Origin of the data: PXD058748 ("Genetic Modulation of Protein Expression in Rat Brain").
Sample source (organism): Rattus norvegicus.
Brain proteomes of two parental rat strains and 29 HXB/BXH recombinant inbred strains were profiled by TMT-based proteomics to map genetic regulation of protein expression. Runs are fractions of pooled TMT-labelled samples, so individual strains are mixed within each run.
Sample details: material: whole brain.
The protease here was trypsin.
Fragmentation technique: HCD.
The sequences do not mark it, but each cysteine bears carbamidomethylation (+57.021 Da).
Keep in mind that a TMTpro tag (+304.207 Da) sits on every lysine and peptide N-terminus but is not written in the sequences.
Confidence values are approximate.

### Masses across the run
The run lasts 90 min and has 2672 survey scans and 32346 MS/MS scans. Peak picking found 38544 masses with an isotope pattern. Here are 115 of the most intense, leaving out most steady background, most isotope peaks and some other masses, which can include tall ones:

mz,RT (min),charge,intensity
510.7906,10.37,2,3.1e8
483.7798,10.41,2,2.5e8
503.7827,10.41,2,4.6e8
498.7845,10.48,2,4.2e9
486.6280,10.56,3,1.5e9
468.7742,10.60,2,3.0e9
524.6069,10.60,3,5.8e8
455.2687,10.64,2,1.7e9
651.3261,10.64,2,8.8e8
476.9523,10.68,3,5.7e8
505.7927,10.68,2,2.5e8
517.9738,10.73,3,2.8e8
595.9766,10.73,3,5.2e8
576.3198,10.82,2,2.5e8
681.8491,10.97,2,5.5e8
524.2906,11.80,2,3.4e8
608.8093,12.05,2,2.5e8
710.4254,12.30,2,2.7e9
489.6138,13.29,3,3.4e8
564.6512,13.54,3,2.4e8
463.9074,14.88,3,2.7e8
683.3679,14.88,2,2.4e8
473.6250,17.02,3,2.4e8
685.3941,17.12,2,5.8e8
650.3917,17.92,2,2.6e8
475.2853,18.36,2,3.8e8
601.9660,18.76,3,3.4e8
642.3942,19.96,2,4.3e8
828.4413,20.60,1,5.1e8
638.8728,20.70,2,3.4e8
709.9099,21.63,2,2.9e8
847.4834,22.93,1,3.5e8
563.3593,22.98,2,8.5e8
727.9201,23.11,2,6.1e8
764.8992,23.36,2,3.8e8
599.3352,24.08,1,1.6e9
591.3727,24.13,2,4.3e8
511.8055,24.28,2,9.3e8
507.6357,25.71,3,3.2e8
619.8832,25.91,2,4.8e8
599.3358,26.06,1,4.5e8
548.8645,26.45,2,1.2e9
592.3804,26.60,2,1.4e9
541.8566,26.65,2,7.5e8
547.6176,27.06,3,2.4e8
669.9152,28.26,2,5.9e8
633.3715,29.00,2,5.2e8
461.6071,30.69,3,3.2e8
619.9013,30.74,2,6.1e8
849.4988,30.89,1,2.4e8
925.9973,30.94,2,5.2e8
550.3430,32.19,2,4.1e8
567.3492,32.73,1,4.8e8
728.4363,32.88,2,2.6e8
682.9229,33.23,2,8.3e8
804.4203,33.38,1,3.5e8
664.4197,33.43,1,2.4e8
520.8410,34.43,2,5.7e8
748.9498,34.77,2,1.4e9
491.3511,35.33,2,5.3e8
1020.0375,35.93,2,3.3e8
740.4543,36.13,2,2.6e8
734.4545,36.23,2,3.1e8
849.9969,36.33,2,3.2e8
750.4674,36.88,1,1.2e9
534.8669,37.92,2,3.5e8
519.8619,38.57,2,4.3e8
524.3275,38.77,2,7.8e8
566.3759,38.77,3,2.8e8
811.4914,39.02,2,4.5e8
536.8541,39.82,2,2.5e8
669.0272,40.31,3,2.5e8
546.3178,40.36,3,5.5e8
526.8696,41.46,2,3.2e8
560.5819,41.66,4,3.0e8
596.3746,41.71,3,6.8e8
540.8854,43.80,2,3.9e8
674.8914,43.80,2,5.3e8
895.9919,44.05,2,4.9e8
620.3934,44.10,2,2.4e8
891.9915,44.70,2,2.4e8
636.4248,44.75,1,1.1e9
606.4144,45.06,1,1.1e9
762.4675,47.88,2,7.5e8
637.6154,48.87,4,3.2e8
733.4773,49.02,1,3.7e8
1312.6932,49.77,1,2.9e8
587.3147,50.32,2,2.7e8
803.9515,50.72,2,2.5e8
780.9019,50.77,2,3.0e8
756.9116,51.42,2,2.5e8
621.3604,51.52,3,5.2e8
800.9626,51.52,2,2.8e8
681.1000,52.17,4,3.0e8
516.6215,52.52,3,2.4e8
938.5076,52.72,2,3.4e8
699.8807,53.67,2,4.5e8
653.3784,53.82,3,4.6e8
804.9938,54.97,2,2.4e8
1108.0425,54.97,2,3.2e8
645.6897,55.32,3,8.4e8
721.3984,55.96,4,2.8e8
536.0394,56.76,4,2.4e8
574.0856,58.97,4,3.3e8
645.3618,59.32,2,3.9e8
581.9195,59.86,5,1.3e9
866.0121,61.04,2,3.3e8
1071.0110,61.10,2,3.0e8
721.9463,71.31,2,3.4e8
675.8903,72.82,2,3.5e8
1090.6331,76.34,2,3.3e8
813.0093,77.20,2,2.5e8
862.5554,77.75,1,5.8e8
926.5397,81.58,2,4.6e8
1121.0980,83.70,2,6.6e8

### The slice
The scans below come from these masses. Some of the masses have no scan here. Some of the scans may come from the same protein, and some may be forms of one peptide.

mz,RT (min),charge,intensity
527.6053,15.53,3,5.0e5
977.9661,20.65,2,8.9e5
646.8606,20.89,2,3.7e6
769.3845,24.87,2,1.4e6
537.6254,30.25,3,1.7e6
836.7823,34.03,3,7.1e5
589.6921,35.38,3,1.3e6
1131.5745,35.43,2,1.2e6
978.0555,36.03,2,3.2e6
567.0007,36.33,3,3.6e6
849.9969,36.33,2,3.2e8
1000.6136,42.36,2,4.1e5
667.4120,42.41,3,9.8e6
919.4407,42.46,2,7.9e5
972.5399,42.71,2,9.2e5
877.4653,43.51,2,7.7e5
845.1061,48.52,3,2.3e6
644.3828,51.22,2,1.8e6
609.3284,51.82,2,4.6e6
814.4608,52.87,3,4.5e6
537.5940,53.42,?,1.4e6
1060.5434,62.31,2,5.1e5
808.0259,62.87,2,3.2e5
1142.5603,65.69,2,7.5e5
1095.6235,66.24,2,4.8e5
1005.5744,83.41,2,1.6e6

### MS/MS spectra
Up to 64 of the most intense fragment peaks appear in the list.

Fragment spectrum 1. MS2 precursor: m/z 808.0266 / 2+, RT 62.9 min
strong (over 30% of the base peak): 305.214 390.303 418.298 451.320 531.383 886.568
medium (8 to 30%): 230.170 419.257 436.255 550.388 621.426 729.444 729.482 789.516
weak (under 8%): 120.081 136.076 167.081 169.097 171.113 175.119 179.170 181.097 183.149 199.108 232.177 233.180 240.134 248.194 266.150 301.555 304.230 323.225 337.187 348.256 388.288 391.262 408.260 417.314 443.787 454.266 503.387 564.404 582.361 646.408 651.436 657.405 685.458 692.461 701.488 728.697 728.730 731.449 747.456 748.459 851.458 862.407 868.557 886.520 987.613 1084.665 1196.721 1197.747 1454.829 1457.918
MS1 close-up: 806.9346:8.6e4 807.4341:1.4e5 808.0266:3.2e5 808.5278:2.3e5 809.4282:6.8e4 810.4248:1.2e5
Labelled peaks: y1 at 451.320, y2 at 550.388, y3 at 621.426, y4 at 692.461, y5 at 789.516, y6 at 886.568, y6++ at 443.787, y7 at 987.613, y8 at 1084.665, y9 at 1197.747, b1 at 418.298, b2 at 531.383, b4 at 729.482, a1 at 390.303, a2 at 503.387, a4 at 701.488, internal PA at 169.097, internal AV at 171.113, internal PT-H2O at 181.097, internal PT at 199.108, internal PAA at 240.134, internal PPA at 266.150, internal PPAA at 337.187, internal PPAAV at 436.255, whole tag at 305.214
Assignment: ILPTPPAAVK 0.99

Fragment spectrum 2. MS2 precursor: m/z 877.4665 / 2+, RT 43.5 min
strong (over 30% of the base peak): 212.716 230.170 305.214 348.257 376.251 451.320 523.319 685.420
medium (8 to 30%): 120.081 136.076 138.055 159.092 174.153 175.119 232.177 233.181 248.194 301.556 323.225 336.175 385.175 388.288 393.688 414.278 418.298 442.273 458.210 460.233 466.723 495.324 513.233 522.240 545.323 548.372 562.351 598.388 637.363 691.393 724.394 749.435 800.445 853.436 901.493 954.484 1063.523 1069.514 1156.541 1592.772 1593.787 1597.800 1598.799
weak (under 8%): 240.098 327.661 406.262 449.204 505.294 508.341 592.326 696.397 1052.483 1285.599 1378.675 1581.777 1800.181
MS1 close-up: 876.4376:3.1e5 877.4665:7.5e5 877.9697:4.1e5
Labelled peaks: y1 at 451.320, y2 at 598.388, y3 at 685.420, y4 at 800.445, y5 at 901.493, y9 at 1378.675, b1 at 376.251, b2 at 523.319, b3 at 637.363, b4 at 724.394, b5 at 853.436, b6 at 954.484, b7 at 1069.514, b8 at 1156.541, b7-NH3 at 1052.483, b9-H2O at 1285.599, a1 at 348.257, a2 at 495.324, a4 at 696.397, imm. F at 120.081, whole tag at 305.214
Assignment: AFNSETDSFK 0.99

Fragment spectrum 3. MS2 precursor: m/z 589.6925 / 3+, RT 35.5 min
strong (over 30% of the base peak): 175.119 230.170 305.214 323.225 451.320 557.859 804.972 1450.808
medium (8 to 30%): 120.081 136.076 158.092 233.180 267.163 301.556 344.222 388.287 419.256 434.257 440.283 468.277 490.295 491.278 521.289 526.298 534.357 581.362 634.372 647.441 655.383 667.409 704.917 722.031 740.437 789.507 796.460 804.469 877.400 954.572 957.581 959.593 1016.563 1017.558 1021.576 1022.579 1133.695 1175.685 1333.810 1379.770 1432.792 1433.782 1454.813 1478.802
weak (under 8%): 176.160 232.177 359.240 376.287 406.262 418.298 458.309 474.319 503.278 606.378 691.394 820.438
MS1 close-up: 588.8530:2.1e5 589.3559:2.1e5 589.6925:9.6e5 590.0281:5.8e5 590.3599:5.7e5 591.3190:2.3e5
Labelled peaks: y1 at 175.119, y3 at 359.240, y4 at 458.309, y6++ at 474.319, y8 at 1133.695, y10 at 1333.810, y10++ at 667.409, b1 at 434.257, b2 at 521.289, b3 at 634.372, b4 at 691.394, b5 at 820.438, b7++ at 655.383, b8++ at 704.917, b9++ at 740.437, y1-NH3 at 158.092, b2-H2O at 503.278, a1 at 406.262, a3 at 606.378, whole tag at 305.214
Assignment: ESIGEGKVALR 0.99

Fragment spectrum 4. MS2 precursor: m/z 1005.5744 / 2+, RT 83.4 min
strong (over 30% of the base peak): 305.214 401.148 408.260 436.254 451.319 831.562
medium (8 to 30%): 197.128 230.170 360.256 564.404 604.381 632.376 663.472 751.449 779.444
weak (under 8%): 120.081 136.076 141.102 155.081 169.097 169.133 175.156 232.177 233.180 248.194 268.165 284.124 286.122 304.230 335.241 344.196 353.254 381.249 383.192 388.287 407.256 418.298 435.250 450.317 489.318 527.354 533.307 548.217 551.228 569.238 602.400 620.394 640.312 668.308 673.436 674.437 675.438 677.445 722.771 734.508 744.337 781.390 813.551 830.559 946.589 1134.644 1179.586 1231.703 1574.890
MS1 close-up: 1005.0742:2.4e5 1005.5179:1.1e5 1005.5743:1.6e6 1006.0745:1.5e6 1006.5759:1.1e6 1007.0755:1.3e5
Labelled peaks: y1 at 451.319, y2 at 564.404, y3 at 663.472, y4 at 734.508, y5 at 831.562, y6 at 946.589, y8 at 1134.644, y9 at 1231.703, y12 at 1574.890, b1 at 436.254, b2 at 533.307, b3 at 632.376, b4 at 779.444, b8 at 1179.586, a1 at 408.260, a3 at 604.381, a4 at 751.449, internal PA-CO at 141.102, internal PG at 155.081, internal PA at 169.097, internal PV-CO at 169.133, internal PV at 197.128, internal PAV at 268.165, internal DPA at 284.124, internal PGM at 286.122, internal PVF at 344.196, internal PAVL at 381.249, internal DPAV at 383.192, internal PGMD at 401.148, internal PGMDPA at 569.238, imm. F at 120.081, whole tag at 305.214
Assignment: MPVFPGMDPAVLK 0.99

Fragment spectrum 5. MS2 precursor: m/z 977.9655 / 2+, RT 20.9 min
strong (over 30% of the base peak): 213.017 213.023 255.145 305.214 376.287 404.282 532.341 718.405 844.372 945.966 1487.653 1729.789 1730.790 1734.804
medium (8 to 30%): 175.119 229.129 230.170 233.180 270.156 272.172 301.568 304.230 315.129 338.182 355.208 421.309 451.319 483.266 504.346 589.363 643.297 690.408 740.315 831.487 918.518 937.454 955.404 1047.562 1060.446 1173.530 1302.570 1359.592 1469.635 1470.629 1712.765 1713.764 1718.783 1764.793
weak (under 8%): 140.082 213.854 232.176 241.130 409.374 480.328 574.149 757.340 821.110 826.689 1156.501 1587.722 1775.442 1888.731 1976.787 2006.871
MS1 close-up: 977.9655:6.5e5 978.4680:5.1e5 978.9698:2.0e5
Labelled peaks: y1 at 175.119, y2 at 272.172, b1 at 404.282, b2 at 532.341, b3 at 589.363, b4 at 718.405, b5 at 831.487, b6 at 918.518, b7 at 1047.562, y2-NH3 at 255.145, y3-CH4SO at 355.208, y5-CH4SO at 483.266, y6-CH4SO at 643.297, y7-CH4SO at 757.340, y8-CH4SO at 844.372, y10-CH4SO at 1060.446, y11-CH4SO at 1173.530, y12-CH4SO at 1302.570, y13-CH4SO at 1359.592, y14-CH4SO at 1487.653, a1 at 376.287, a2 at 504.346, a4 at 690.408, parent-CH4SO++ at 945.966, internal QGE at 315.129, whole tag at 305.214
Assignment: VQGELSESNCGAM(ox)PR 0.99

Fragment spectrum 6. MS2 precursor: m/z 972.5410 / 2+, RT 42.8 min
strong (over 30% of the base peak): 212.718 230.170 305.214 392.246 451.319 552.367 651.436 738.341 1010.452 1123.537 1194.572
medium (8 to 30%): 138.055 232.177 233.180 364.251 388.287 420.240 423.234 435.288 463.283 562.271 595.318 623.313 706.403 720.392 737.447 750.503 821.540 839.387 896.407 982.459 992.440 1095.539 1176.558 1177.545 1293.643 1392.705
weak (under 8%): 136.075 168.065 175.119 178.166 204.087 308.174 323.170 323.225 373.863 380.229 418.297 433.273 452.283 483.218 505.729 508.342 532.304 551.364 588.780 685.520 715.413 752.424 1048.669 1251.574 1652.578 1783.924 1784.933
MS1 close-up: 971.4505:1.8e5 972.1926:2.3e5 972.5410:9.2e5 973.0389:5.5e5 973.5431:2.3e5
Labelled peaks: y1 at 451.319, y2 at 552.367, y3 at 651.436, y4 at 750.503, y5 at 821.540, y7 at 1048.669, b1 at 392.246, b2 at 463.283, b3 at 623.313, b4 at 738.341, b5 at 839.387, b6 at 896.407, b7 at 1010.452, b8 at 1123.537, b9 at 1194.572, b10 at 1293.643, b11 at 1392.705, b7-H2O at 992.440, b9-H2O at 1176.558, b9-NH3 at 1177.545, a1 at 364.251, a2 at 435.288, a3 at 595.318, a7 at 982.459, a8 at 1095.539, whole tag at 305.214
Assignment: SACDTGNLAVVTK 0.99

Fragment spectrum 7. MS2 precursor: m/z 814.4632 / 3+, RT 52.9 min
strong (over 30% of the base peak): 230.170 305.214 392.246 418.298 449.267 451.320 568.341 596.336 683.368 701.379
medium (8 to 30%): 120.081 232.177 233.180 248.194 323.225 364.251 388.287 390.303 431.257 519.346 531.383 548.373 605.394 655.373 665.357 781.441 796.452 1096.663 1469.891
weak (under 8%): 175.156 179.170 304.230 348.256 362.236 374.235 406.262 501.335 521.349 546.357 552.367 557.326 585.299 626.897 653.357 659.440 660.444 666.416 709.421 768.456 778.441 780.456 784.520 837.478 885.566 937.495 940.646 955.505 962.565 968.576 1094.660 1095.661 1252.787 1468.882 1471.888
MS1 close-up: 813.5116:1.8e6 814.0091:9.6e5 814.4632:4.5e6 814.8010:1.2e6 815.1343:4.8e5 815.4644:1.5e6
Labelled peaks: y1 at 451.320, y3 at 940.646, y4++ at 521.349, y6 at 1252.787, y6++ at 626.897, b1 at 418.298, b2 at 519.346, b3 at 666.416, b4 at 781.441, b6 at 955.505, y8-H2O at 1468.882, b2-H2O at 501.335, b6-H2O at 937.495, a1 at 390.303, imm. F at 120.081, whole tag at 305.214
Assignment: LTFDSSFSPNTGKK 0.99

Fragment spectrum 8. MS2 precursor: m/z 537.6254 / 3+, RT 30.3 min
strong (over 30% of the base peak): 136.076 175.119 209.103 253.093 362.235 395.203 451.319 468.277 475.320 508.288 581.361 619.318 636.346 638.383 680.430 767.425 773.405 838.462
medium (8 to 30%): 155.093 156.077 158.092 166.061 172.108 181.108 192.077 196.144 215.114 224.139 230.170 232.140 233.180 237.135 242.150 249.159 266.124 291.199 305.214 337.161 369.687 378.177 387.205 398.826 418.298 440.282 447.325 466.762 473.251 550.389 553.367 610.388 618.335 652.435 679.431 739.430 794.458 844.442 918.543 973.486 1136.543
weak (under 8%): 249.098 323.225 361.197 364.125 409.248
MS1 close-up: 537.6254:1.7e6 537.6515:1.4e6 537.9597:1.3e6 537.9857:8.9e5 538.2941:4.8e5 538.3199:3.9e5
Labelled peaks: y1 at 175.119, y2 at 232.140, y3 at 395.203, y4 at 508.288, y5 at 636.346, y6 at 773.405, y6++ at 387.205, y7 at 844.442, y8 at 973.486, y9 at 1136.543, b1 at 362.235, b2 at 475.320, b3 at 638.383, b4 at 767.425, b5 at 838.462, y1-NH3 at 158.092, y2-NH3 at 215.114, y3-NH3 at 378.177, y5-NH3 at 619.318, a2 at 447.325, a3 at 610.388, a4 at 739.430, internal AH-CO at 181.108, internal AH at 209.103, internal QL at 242.150, internal HQ at 266.124, internal AHQ at 337.161, imm. Y at 136.076, whole tag at 305.214
Assignment: GLYEAHQLYGR 0.99

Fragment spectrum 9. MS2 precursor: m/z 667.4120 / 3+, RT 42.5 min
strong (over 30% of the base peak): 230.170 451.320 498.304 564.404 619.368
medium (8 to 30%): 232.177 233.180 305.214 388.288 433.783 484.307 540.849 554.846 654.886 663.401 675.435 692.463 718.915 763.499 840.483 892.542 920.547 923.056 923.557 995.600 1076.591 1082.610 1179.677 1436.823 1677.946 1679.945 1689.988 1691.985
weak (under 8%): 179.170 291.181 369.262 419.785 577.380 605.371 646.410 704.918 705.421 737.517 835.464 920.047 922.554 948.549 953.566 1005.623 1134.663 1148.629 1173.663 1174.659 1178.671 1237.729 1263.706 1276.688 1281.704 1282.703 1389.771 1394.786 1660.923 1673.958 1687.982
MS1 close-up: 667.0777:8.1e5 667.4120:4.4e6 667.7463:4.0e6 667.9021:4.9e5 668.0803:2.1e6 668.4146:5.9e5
Labelled peaks: y1 at 451.320, y2 at 564.404, y3 at 692.463, y4 at 763.499, y5 at 892.542, y6 at 1005.623, y7 at 1134.663, y8 at 1263.706, b1 at 737.517, b1++ at 369.262, b2++ at 433.783, b3 at 995.600, b3++ at 498.304, b4++ at 554.846, b5 at 1237.729, b5++ at 619.368, b6++ at 654.886, b7 at 1436.823, b7++ at 718.915, y3-NH3 at 675.435, whole tag at 305.214
Assignment: KEEIEAQIK 0.99

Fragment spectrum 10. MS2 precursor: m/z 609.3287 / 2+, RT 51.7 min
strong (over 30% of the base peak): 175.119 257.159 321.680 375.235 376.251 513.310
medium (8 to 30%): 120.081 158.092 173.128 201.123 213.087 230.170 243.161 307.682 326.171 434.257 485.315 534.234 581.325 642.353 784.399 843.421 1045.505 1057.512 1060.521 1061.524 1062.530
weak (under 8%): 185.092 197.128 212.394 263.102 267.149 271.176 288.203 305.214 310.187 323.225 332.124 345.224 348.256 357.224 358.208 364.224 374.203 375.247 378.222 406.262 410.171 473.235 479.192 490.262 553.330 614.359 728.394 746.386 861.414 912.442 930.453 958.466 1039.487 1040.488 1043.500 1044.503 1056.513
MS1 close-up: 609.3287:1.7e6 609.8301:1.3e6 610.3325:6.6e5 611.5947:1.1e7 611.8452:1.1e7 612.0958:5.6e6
Labelled peaks: y1 at 175.119, y2 at 288.203, y3 at 375.235, y4 at 490.262, y6 at 784.399, b1 at 434.257, b2 at 581.325, b3 at 728.394, b4 at 843.421, b5 at 930.453, y1-NH3 at 158.092, y2-NH3 at 271.176, y3-H2O at 357.224, y3-NH3 at 358.208, y4-NH3 at 473.235, b5-H2O at 912.442, a1 at 406.262, a2 at 553.330, internal SI-CO at 173.128, internal SI at 201.123, internal FD at 263.102, internal FFD at 410.171, imm. F at 120.081, whole tag at 305.214
Assignment: EFFDSIR 0.99

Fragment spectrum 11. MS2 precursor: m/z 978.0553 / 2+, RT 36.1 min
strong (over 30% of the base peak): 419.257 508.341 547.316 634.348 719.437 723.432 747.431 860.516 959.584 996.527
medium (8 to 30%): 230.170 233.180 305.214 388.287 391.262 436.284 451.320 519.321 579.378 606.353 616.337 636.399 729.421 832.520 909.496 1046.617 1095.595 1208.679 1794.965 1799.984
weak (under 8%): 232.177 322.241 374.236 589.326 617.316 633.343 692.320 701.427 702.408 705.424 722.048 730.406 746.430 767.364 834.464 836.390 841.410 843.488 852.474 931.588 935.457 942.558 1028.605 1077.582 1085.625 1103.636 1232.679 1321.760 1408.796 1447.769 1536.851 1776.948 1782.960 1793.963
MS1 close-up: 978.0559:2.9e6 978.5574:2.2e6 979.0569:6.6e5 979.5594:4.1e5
Labelled peaks: y1 at 451.320, y2 at 508.341, y3 at 579.378, y4 at 636.399, y5 at 723.432, y6 at 852.474, y7 at 909.496, y8 at 996.527, y9 at 1095.595, y10 at 1208.679, y11 at 1321.760, y12 at 1408.796, y13 at 1536.851, b1 at 419.257, b2 at 547.316, b3 at 634.348, b4 at 747.431, b5 at 860.516, b6 at 959.584, b7 at 1046.617, b8 at 1103.636, b9 at 1232.679, b12 at 1447.769, y5-H2O at 705.424, y6-H2O at 834.464, y9-H2O at 1077.582, b3-H2O at 616.337, b3-NH3 at 617.316, b4-H2O at 729.421, b4-NH3 at 730.406, b5-NH3 at 843.488, b6-NH3 at 942.558, b7-H2O at 1028.605, b8-H2O at 1085.625, a1 at 391.262, a2 at 519.321, a3 at 606.353, a4 at 719.437, a5 at 832.520, a6 at 931.588, whole tag at 305.214
Assignment: NQSIIVSGESGAGK 0.99

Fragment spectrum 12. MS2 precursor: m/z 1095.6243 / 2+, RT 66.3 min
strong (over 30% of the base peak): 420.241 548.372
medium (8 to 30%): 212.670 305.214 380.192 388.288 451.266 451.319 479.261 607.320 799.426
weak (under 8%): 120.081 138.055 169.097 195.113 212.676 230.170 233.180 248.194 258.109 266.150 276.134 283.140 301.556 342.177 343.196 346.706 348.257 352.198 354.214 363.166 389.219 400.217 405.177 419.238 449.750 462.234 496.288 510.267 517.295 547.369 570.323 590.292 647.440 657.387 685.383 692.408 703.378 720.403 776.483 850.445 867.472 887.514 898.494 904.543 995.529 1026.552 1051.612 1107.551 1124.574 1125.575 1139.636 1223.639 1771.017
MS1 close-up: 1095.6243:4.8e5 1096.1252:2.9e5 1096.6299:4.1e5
Labelled peaks: y1 at 451.319, y2 at 548.372, y3 at 647.440, y4 at 776.483, y5 at 904.543, y6 at 1051.612, y13 at 1771.017, b1 at 420.241, b2 at 517.295, b4 at 685.383, b5 at 799.426, b6 at 898.494, b7 at 1026.552, b8 at 1139.636, y5-NH3 at 887.514, a4 at 657.387, internal PA at 169.097, internal PP at 195.113, internal QE at 258.109, internal PPA at 266.150, internal FQ at 276.134, internal PAN at 283.140, internal NVQ at 342.177, internal PPAN at 380.192, internal QLF at 389.219, internal FQE at 405.177, internal PPANV at 479.261, internal PANVQ at 510.267, internal PPANVQ at 607.320, imm. F at 120.081, whole tag at 305.214
Assignment: DPPANVQLFQEVPK 0.99

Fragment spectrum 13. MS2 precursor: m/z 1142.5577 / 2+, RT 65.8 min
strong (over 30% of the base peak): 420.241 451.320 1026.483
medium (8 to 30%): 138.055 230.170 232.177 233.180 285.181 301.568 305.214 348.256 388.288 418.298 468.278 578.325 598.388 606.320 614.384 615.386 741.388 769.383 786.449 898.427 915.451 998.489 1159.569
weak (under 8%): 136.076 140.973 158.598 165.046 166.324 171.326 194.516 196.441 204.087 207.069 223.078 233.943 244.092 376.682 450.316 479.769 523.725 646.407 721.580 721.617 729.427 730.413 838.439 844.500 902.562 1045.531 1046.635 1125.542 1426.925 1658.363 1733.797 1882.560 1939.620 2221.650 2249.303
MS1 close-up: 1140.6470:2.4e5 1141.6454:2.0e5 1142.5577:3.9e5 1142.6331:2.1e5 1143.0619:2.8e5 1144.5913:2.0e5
Labelled peaks: y1 at 451.320, y2 at 598.388, y3 at 729.427, y4 at 786.449, y7 at 1045.531, y8 at 1159.569, b1 at 420.241, b2 at 606.320, b3 at 769.383, b4 at 898.427, b5 at 1026.483, b6 at 1125.542, a2 at 578.325, a3 at 741.388, a5 at 998.489, imm. Y at 136.076, whole tag at 305.214
Assignment: DWYEQVNGSDGMFK 0.99

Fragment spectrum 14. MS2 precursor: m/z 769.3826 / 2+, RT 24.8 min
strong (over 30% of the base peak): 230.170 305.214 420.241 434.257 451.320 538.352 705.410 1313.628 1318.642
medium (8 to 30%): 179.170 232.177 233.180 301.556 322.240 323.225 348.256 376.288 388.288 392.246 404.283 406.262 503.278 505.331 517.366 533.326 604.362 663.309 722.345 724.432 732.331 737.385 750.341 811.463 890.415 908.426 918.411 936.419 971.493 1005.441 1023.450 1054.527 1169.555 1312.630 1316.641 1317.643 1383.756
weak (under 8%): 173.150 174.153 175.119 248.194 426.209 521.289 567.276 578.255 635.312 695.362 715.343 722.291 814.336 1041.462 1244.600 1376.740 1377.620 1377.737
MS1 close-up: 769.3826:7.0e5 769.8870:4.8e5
Labelled peaks: y1 at 451.320, y2 at 538.352, y3 at 724.432, y4 at 811.463, y5 at 971.493, b1 at 420.241, b2 at 567.276, b4 at 814.336, y6-CH4SO at 1054.527, b2-CH4SO at 503.278, b3-CH4SO at 663.309, b4-CH4SO at 750.341, b5-CH4SO at 936.419, b6-CH4SO at 1023.450, a1 at 392.246, parent-CH4SO++ at 737.385, whole tag at 305.214
Assignment: DM(ox)CSWSK 0.99

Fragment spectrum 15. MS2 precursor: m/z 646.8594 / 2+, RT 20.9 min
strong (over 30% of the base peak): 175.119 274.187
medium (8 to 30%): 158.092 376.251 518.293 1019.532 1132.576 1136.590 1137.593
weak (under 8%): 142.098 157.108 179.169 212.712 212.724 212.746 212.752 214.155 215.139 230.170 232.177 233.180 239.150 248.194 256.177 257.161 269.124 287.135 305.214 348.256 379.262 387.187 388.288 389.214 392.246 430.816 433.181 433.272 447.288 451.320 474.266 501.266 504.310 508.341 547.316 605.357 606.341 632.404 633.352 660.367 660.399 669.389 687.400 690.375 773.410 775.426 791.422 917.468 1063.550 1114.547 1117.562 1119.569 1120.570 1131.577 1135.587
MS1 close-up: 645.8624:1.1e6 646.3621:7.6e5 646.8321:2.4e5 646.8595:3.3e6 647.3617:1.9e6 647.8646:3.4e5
Labelled peaks: y1 at 175.119, y2 at 274.187, y3 at 389.214, y6 at 660.367, y9 at 917.468, b1 at 376.251, b2 at 447.288, b3 at 504.310, b4 at 633.352, b5 at 690.375, b6 at 791.422, b8 at 1019.532, y1-H2O at 157.108, y1-NH3 at 158.092, y2-H2O at 256.177, y2-NH3 at 257.161, b6-H2O at 773.410, a1 at 348.256, a4 at 605.357, internal TL at 215.139, internal GTLD at 387.187, whole tag at 305.214
Assignment: AAGEGTLDVR 0.99

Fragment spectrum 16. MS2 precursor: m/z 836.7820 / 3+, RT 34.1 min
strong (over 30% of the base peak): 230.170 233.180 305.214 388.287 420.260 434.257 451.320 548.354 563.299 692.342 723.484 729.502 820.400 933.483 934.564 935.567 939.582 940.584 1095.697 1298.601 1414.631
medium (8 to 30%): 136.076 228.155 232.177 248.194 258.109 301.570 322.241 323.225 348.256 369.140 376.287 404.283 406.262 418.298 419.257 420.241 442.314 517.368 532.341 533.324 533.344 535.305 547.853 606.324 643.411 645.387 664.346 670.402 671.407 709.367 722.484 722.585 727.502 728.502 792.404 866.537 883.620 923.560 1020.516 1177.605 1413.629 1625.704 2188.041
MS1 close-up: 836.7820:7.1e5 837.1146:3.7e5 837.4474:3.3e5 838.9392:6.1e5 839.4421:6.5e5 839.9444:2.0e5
Labelled peaks: y1 at 451.320, y2 at 883.620, y2++ at 442.314, y4 at 1095.697, y4++ at 548.354, b1 at 434.257, b2 at 563.299, b3 at 692.342, b4 at 820.400, b5 at 933.483, b6 at 1020.516, b8 at 1298.601, b9 at 1413.629, b11 at 1625.704, a1 at 406.262, a2 at 535.305, a3 at 664.346, a4 at 792.404, internal PDK at 645.387, imm. Y at 136.076, whole tag at 305.214, b9 iso1 at 1414.631
Assignment: EEEQLSYDDPDKK 0.99

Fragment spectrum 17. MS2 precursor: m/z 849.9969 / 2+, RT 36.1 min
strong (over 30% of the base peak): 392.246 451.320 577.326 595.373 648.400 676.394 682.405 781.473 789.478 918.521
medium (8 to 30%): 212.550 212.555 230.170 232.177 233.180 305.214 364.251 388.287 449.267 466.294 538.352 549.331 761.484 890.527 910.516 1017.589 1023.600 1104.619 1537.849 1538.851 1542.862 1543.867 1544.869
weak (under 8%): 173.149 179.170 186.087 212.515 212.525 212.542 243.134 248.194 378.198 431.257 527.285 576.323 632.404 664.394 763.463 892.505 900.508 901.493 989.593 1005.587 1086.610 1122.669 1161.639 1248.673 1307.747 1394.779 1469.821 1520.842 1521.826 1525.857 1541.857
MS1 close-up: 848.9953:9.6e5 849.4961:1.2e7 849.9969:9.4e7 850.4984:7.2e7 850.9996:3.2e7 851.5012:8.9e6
Labelled peaks: y1 at 451.320, y2 at 538.352, y3 at 595.373, y4 at 682.405, y5 at 781.473, y6 at 910.516, y7 at 1023.600, y8 at 1122.669, y10 at 1307.747, b1 at 392.246, b2 at 449.267, b3 at 577.326, b4 at 676.394, b5 at 789.478, b6 at 918.521, b7 at 1017.589, b8 at 1104.619, b9 at 1161.639, b10 at 1248.673, y4-H2O at 664.394, y5-H2O at 763.463, y6-H2O at 892.505, y7-H2O at 1005.587, b2-H2O at 431.257, b6-H2O at 900.508, b6-NH3 at 901.493, b8-H2O at 1086.610, a1 at 364.251, a3 at 549.331, a4 at 648.400, a5 at 761.484, a6 at 890.527, a7 at 989.593, internal GQ at 186.087, internal LE at 243.134, whole tag at 305.214
Assignment: SGQVLEVSGSK 0.99

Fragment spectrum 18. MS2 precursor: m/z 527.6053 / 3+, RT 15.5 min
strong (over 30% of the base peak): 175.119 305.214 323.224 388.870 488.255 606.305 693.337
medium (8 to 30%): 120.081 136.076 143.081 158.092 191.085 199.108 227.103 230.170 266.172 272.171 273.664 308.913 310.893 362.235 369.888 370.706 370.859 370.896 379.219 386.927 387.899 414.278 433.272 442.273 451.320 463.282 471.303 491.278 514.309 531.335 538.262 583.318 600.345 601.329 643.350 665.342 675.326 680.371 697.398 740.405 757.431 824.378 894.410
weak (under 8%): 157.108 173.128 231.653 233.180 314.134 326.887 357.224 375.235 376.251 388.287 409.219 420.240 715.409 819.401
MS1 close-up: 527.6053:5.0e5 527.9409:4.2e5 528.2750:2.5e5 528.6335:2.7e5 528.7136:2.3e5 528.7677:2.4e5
Labelled peaks: y1 at 175.119, y4 at 531.335, y4++ at 266.172, y6 at 757.431, y6++ at 379.219, y8++ at 488.255, b1 at 362.235, b2 at 491.278, b3 at 606.305, b4 at 693.337, b5 at 824.378, y1-H2O at 157.108, y1-NH3 at 158.092, y4-NH3 at 514.309, y5-NH3 at 643.350, y6-NH3 at 740.405, y6-NH3++ at 370.706, b4-H2O at 675.326, a2 at 463.282, a4 at 665.342, internal PE-CO at 199.108, internal PE at 227.103, internal PES at 314.134, internal SLR at 357.224, internal PESLR at 583.318, whole tag at 305.214
Assignment: GEDSMPESLRR 0.99

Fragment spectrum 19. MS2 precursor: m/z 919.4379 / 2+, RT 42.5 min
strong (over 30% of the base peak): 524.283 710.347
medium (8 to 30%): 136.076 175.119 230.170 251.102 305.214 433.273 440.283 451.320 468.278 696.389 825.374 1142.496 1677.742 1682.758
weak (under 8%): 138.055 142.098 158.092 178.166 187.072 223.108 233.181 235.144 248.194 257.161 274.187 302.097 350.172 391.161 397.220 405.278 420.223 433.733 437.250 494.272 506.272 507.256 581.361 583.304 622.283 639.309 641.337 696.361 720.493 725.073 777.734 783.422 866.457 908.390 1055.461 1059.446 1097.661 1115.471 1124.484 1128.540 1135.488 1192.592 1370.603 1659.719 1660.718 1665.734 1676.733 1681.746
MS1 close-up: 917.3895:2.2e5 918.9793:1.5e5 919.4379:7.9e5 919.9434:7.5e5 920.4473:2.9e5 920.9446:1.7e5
Labelled peaks: y1 at 175.119, y2 at 274.187, y3 at 437.250, y4 at 524.283, y5 at 639.309, y6 at 710.347, y7 at 825.374, y9 at 1055.461, y10 at 1142.496, y12 at 1370.603, b1 at 468.278, b2 at 581.361, b3 at 696.389, b4 at 783.422, b7 at 1128.540, y1-NH3 at 158.092, y2-NH3 at 257.161, y3-NH3 at 420.223, y4-H2O at 506.272, y4-NH3 at 507.256, y5-NH3 at 622.283, y10-H2O at 1124.484, b5-H2O at 866.457, a1 at 440.283, internal DA at 187.072, internal SY-CO at 223.108, internal SY at 251.102, internal DAD at 302.097, internal SYV at 350.172, imm. Y at 136.076, whole tag at 305.214
Assignment: YLDSTEDADSYVR 0.99

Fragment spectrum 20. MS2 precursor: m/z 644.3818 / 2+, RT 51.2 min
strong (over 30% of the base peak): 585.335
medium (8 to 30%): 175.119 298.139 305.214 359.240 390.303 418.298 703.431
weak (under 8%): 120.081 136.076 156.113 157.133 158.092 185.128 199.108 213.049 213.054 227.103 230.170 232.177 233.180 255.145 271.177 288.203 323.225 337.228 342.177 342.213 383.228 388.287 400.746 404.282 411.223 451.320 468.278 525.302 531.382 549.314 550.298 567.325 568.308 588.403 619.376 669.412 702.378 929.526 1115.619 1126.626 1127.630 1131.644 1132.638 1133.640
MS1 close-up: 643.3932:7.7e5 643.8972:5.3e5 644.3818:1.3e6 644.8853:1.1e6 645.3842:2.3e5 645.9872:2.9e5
Labelled peaks: y1 at 175.119, y2 at 288.203, y3 at 359.240, y5 at 585.335, b1 at 418.298, b2 at 531.382, b3 at 588.403, b4 at 703.431, b6 at 929.526, y1-NH3 at 158.092, y2-NH3 at 271.177, y3-NH3 at 342.213, y5-H2O at 567.325, y5-NH3 at 568.308, a1 at 390.303, internal AL-CO at 157.133, internal AL at 185.128, internal PE-CO at 199.108, internal PE at 227.103, internal PEA at 298.139, internal PEAL at 411.223, whole tag at 305.214
Assignment: ILGDPEALR 0.99

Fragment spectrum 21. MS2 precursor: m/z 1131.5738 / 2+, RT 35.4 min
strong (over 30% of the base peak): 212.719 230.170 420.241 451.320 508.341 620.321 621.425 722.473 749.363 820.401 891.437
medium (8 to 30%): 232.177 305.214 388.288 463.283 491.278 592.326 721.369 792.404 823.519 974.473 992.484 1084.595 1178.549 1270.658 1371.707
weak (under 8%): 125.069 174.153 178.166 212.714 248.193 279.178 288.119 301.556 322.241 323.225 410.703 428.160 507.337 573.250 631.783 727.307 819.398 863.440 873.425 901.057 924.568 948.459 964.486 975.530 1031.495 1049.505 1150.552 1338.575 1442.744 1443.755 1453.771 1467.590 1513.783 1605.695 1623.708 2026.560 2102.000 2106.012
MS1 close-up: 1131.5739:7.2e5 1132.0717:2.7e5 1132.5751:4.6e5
Labelled peaks: y1 at 451.320, y2 at 508.341, y3 at 621.425, y4 at 722.473, y5 at 823.519, y6 at 924.568, y7 at 1084.595, y9 at 1270.658, y10 at 1371.707, y11 at 1442.744, y12 at 1513.783, b1 at 420.241, b2 at 491.278, b3 at 620.321, b4 at 749.363, b5 at 820.401, b6 at 891.437, b7 at 992.484, b8 at 1049.505, b9 at 1178.549, b10 at 1338.575, b6-H2O at 873.425, b7-H2O at 974.473, b8-H2O at 1031.495, b13-H2O at 1623.708, a2 at 463.283, a3 at 592.326, a4 at 721.369, a5 at 792.404, a6 at 863.440, a7 at 964.486, a9 at 1150.552, internal TGE at 288.119, whole tag at 305.214, y11 iso1 at 1443.755
Assignment: DAEEAATGECTTTLGK 0.99

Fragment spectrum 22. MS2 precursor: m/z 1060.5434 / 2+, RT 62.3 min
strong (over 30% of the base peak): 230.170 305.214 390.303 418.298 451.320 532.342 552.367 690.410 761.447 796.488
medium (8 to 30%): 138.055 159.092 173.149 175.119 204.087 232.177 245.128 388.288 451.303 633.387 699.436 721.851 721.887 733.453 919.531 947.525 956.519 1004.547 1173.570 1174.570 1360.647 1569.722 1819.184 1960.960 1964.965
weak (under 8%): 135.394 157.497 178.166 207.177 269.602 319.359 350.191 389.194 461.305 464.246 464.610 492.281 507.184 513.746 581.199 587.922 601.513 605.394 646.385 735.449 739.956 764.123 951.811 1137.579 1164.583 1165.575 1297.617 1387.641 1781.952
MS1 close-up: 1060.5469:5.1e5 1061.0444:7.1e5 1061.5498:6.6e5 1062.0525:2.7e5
Labelled peaks: y1 at 451.320, y2 at 552.367, y3 at 699.436, y4 at 796.488, y5 at 956.519, y7 at 1173.570, b1 at 418.298, b2 at 532.342, b3 at 633.387, b4 at 690.410, b5 at 761.447, b6 at 947.525, b7 at 1004.547, b8 at 1164.583, a1 at 390.303, a3 at 605.394, a5 at 733.453, a6 at 919.531, internal PF at 245.128, imm. W at 159.092, whole tag at 305.214
Assignment: LNTGAWGCCPFTK 0.90

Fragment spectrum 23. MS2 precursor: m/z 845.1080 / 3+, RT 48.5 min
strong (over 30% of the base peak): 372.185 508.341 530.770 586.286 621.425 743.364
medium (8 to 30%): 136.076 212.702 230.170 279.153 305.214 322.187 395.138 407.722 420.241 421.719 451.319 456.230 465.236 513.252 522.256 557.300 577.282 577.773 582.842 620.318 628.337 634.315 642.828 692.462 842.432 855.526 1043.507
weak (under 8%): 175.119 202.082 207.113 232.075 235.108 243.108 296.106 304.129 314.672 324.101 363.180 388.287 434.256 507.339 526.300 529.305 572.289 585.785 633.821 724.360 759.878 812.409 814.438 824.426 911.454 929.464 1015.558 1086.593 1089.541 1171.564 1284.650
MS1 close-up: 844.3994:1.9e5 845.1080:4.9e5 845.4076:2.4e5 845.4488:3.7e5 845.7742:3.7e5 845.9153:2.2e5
Labelled peaks: y1 at 451.319, y2 at 508.341, y3 at 621.425, y4 at 692.462, y5 at 855.526, y6 at 1015.558, y7 at 1086.593, b1 at 420.241, b2 at 557.300, b2++ at 279.153, b3 at 628.337, b3++ at 314.672, b4 at 743.364, b4++ at 372.185, b5 at 842.432, b5++ at 421.719, b6 at 929.464, b6++ at 465.236, b7 at 1043.507, b7++ at 522.256, b8 at 1171.564, b8++ at 586.286, b9 at 1284.650, b9++ at 642.828, b10++ at 724.360, b11++ at 759.878, b4-H2O++ at 363.180, b5-H2O at 824.426, b6-H2O at 911.454, b6-H2O++ at 456.230, b7-H2O++ at 513.252, b8-H2O++ at 577.282, b8-NH3++ at 577.773, b9-H2O++ at 633.821, b9-NH3++ at 634.315, a2 at 529.305, a5 at 814.438, internal SN at 202.082, internal YA-CO at 207.113, internal AC at 232.075, internal YA at 235.108, internal NQ at 243.108, internal CY-CO at 296.106, internal CY at 324.101, internal YAC at 395.138, imm. Y at 136.076, whole tag at 305.214
Assignment: DHADVSNQLYACYAIGK 0.99

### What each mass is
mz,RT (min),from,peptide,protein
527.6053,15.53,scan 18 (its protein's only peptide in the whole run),GEDSMPESLRR,Gale (rests on one peptide)
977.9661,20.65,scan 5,VQGELSESNCGAM(ox)PR,Cntnap1
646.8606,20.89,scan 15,AAGEGTLDVR,Lrrfip1
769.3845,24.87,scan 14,DM(ox)CSWSK,Myo5a
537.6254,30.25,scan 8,GLYEAHQLYGR,Ggt7
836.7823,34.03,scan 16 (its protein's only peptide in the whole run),EEEQLSYDDPDKK,Ift70b (rests on one peptide)
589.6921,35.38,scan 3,ESIGEGKVALR,Mog
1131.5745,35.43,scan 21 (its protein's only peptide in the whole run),DAEEAATGECTTTLGK,Map1 (or a close relative) (rests on one peptide)
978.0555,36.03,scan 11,NQSIIVSGESGAGK,Myo5a (or a close relative)
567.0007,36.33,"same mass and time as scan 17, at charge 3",SGQVLEVSGSK,Atp6v1b2
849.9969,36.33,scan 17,SGQVLEVSGSK,Atp6v1b2
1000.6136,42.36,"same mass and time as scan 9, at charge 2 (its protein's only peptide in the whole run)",KEEIEAQIK,Psmd9 (rests on one peptide)
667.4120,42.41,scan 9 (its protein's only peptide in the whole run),KEEIEAQIK,Psmd9 (rests on one peptide)
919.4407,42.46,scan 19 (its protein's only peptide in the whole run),YLDSTEDADSYVR,Spred2 (rests on one peptide)
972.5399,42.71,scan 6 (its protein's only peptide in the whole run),SACDTGNLAVVTK,Nfx1 (rests on one peptide)
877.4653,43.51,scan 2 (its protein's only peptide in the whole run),AFNSETDSFK,Synrg (rests on one peptide)
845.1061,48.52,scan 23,DHADVSNQLYACYAIGK,Atp6v1b2
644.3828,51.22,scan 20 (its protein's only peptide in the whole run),ILGDPEALR,Tgfbi (rests on one peptide)
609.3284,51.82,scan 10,EFFDSIR,Lrrfip1
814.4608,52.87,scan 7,LTFDSSFSPNTGKK,Vdac1
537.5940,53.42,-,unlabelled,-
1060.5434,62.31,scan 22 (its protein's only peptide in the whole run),LNTGAWGCCPFTK,Grn (rests on one peptide)
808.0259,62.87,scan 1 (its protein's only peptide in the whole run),ILPTPPAAVK,Ppip5k2 (rests on one peptide)
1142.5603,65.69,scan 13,DWYEQVNGSDGMFK,a variant or close relative of Dlg3
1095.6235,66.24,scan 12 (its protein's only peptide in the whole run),DPPANVQLFQEVPK,Xdh (rests on one peptide)
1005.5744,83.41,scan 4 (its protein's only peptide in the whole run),MPVFPGMDPAVLK,KIAA1671 homolog (A0A0G2JZ88) (rests on one peptide)

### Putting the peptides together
- Scans 10 and 15: 2 peptides of LRR binding FLII interacting protein 1 (Lrrfip1, A0A8I6A6Y5). These scans cover residues 453-459 and 518-527 of its 678 residues.
- Scans 11 and 14: 2 peptides of Unconventional myosin-Va (Myo5a, Q9QYF3). These scans cover residues 156-169 and 1682-1688 of its 1828 residues. 1 of the peptides could also come from a close relative.
- Scans 17 and 23: 2 peptides of V-type proton ATPase subunit B, brain isoform (Atp6v1b2, P62815). These scans cover residues 83-93 and 414-430 of its 511 residues.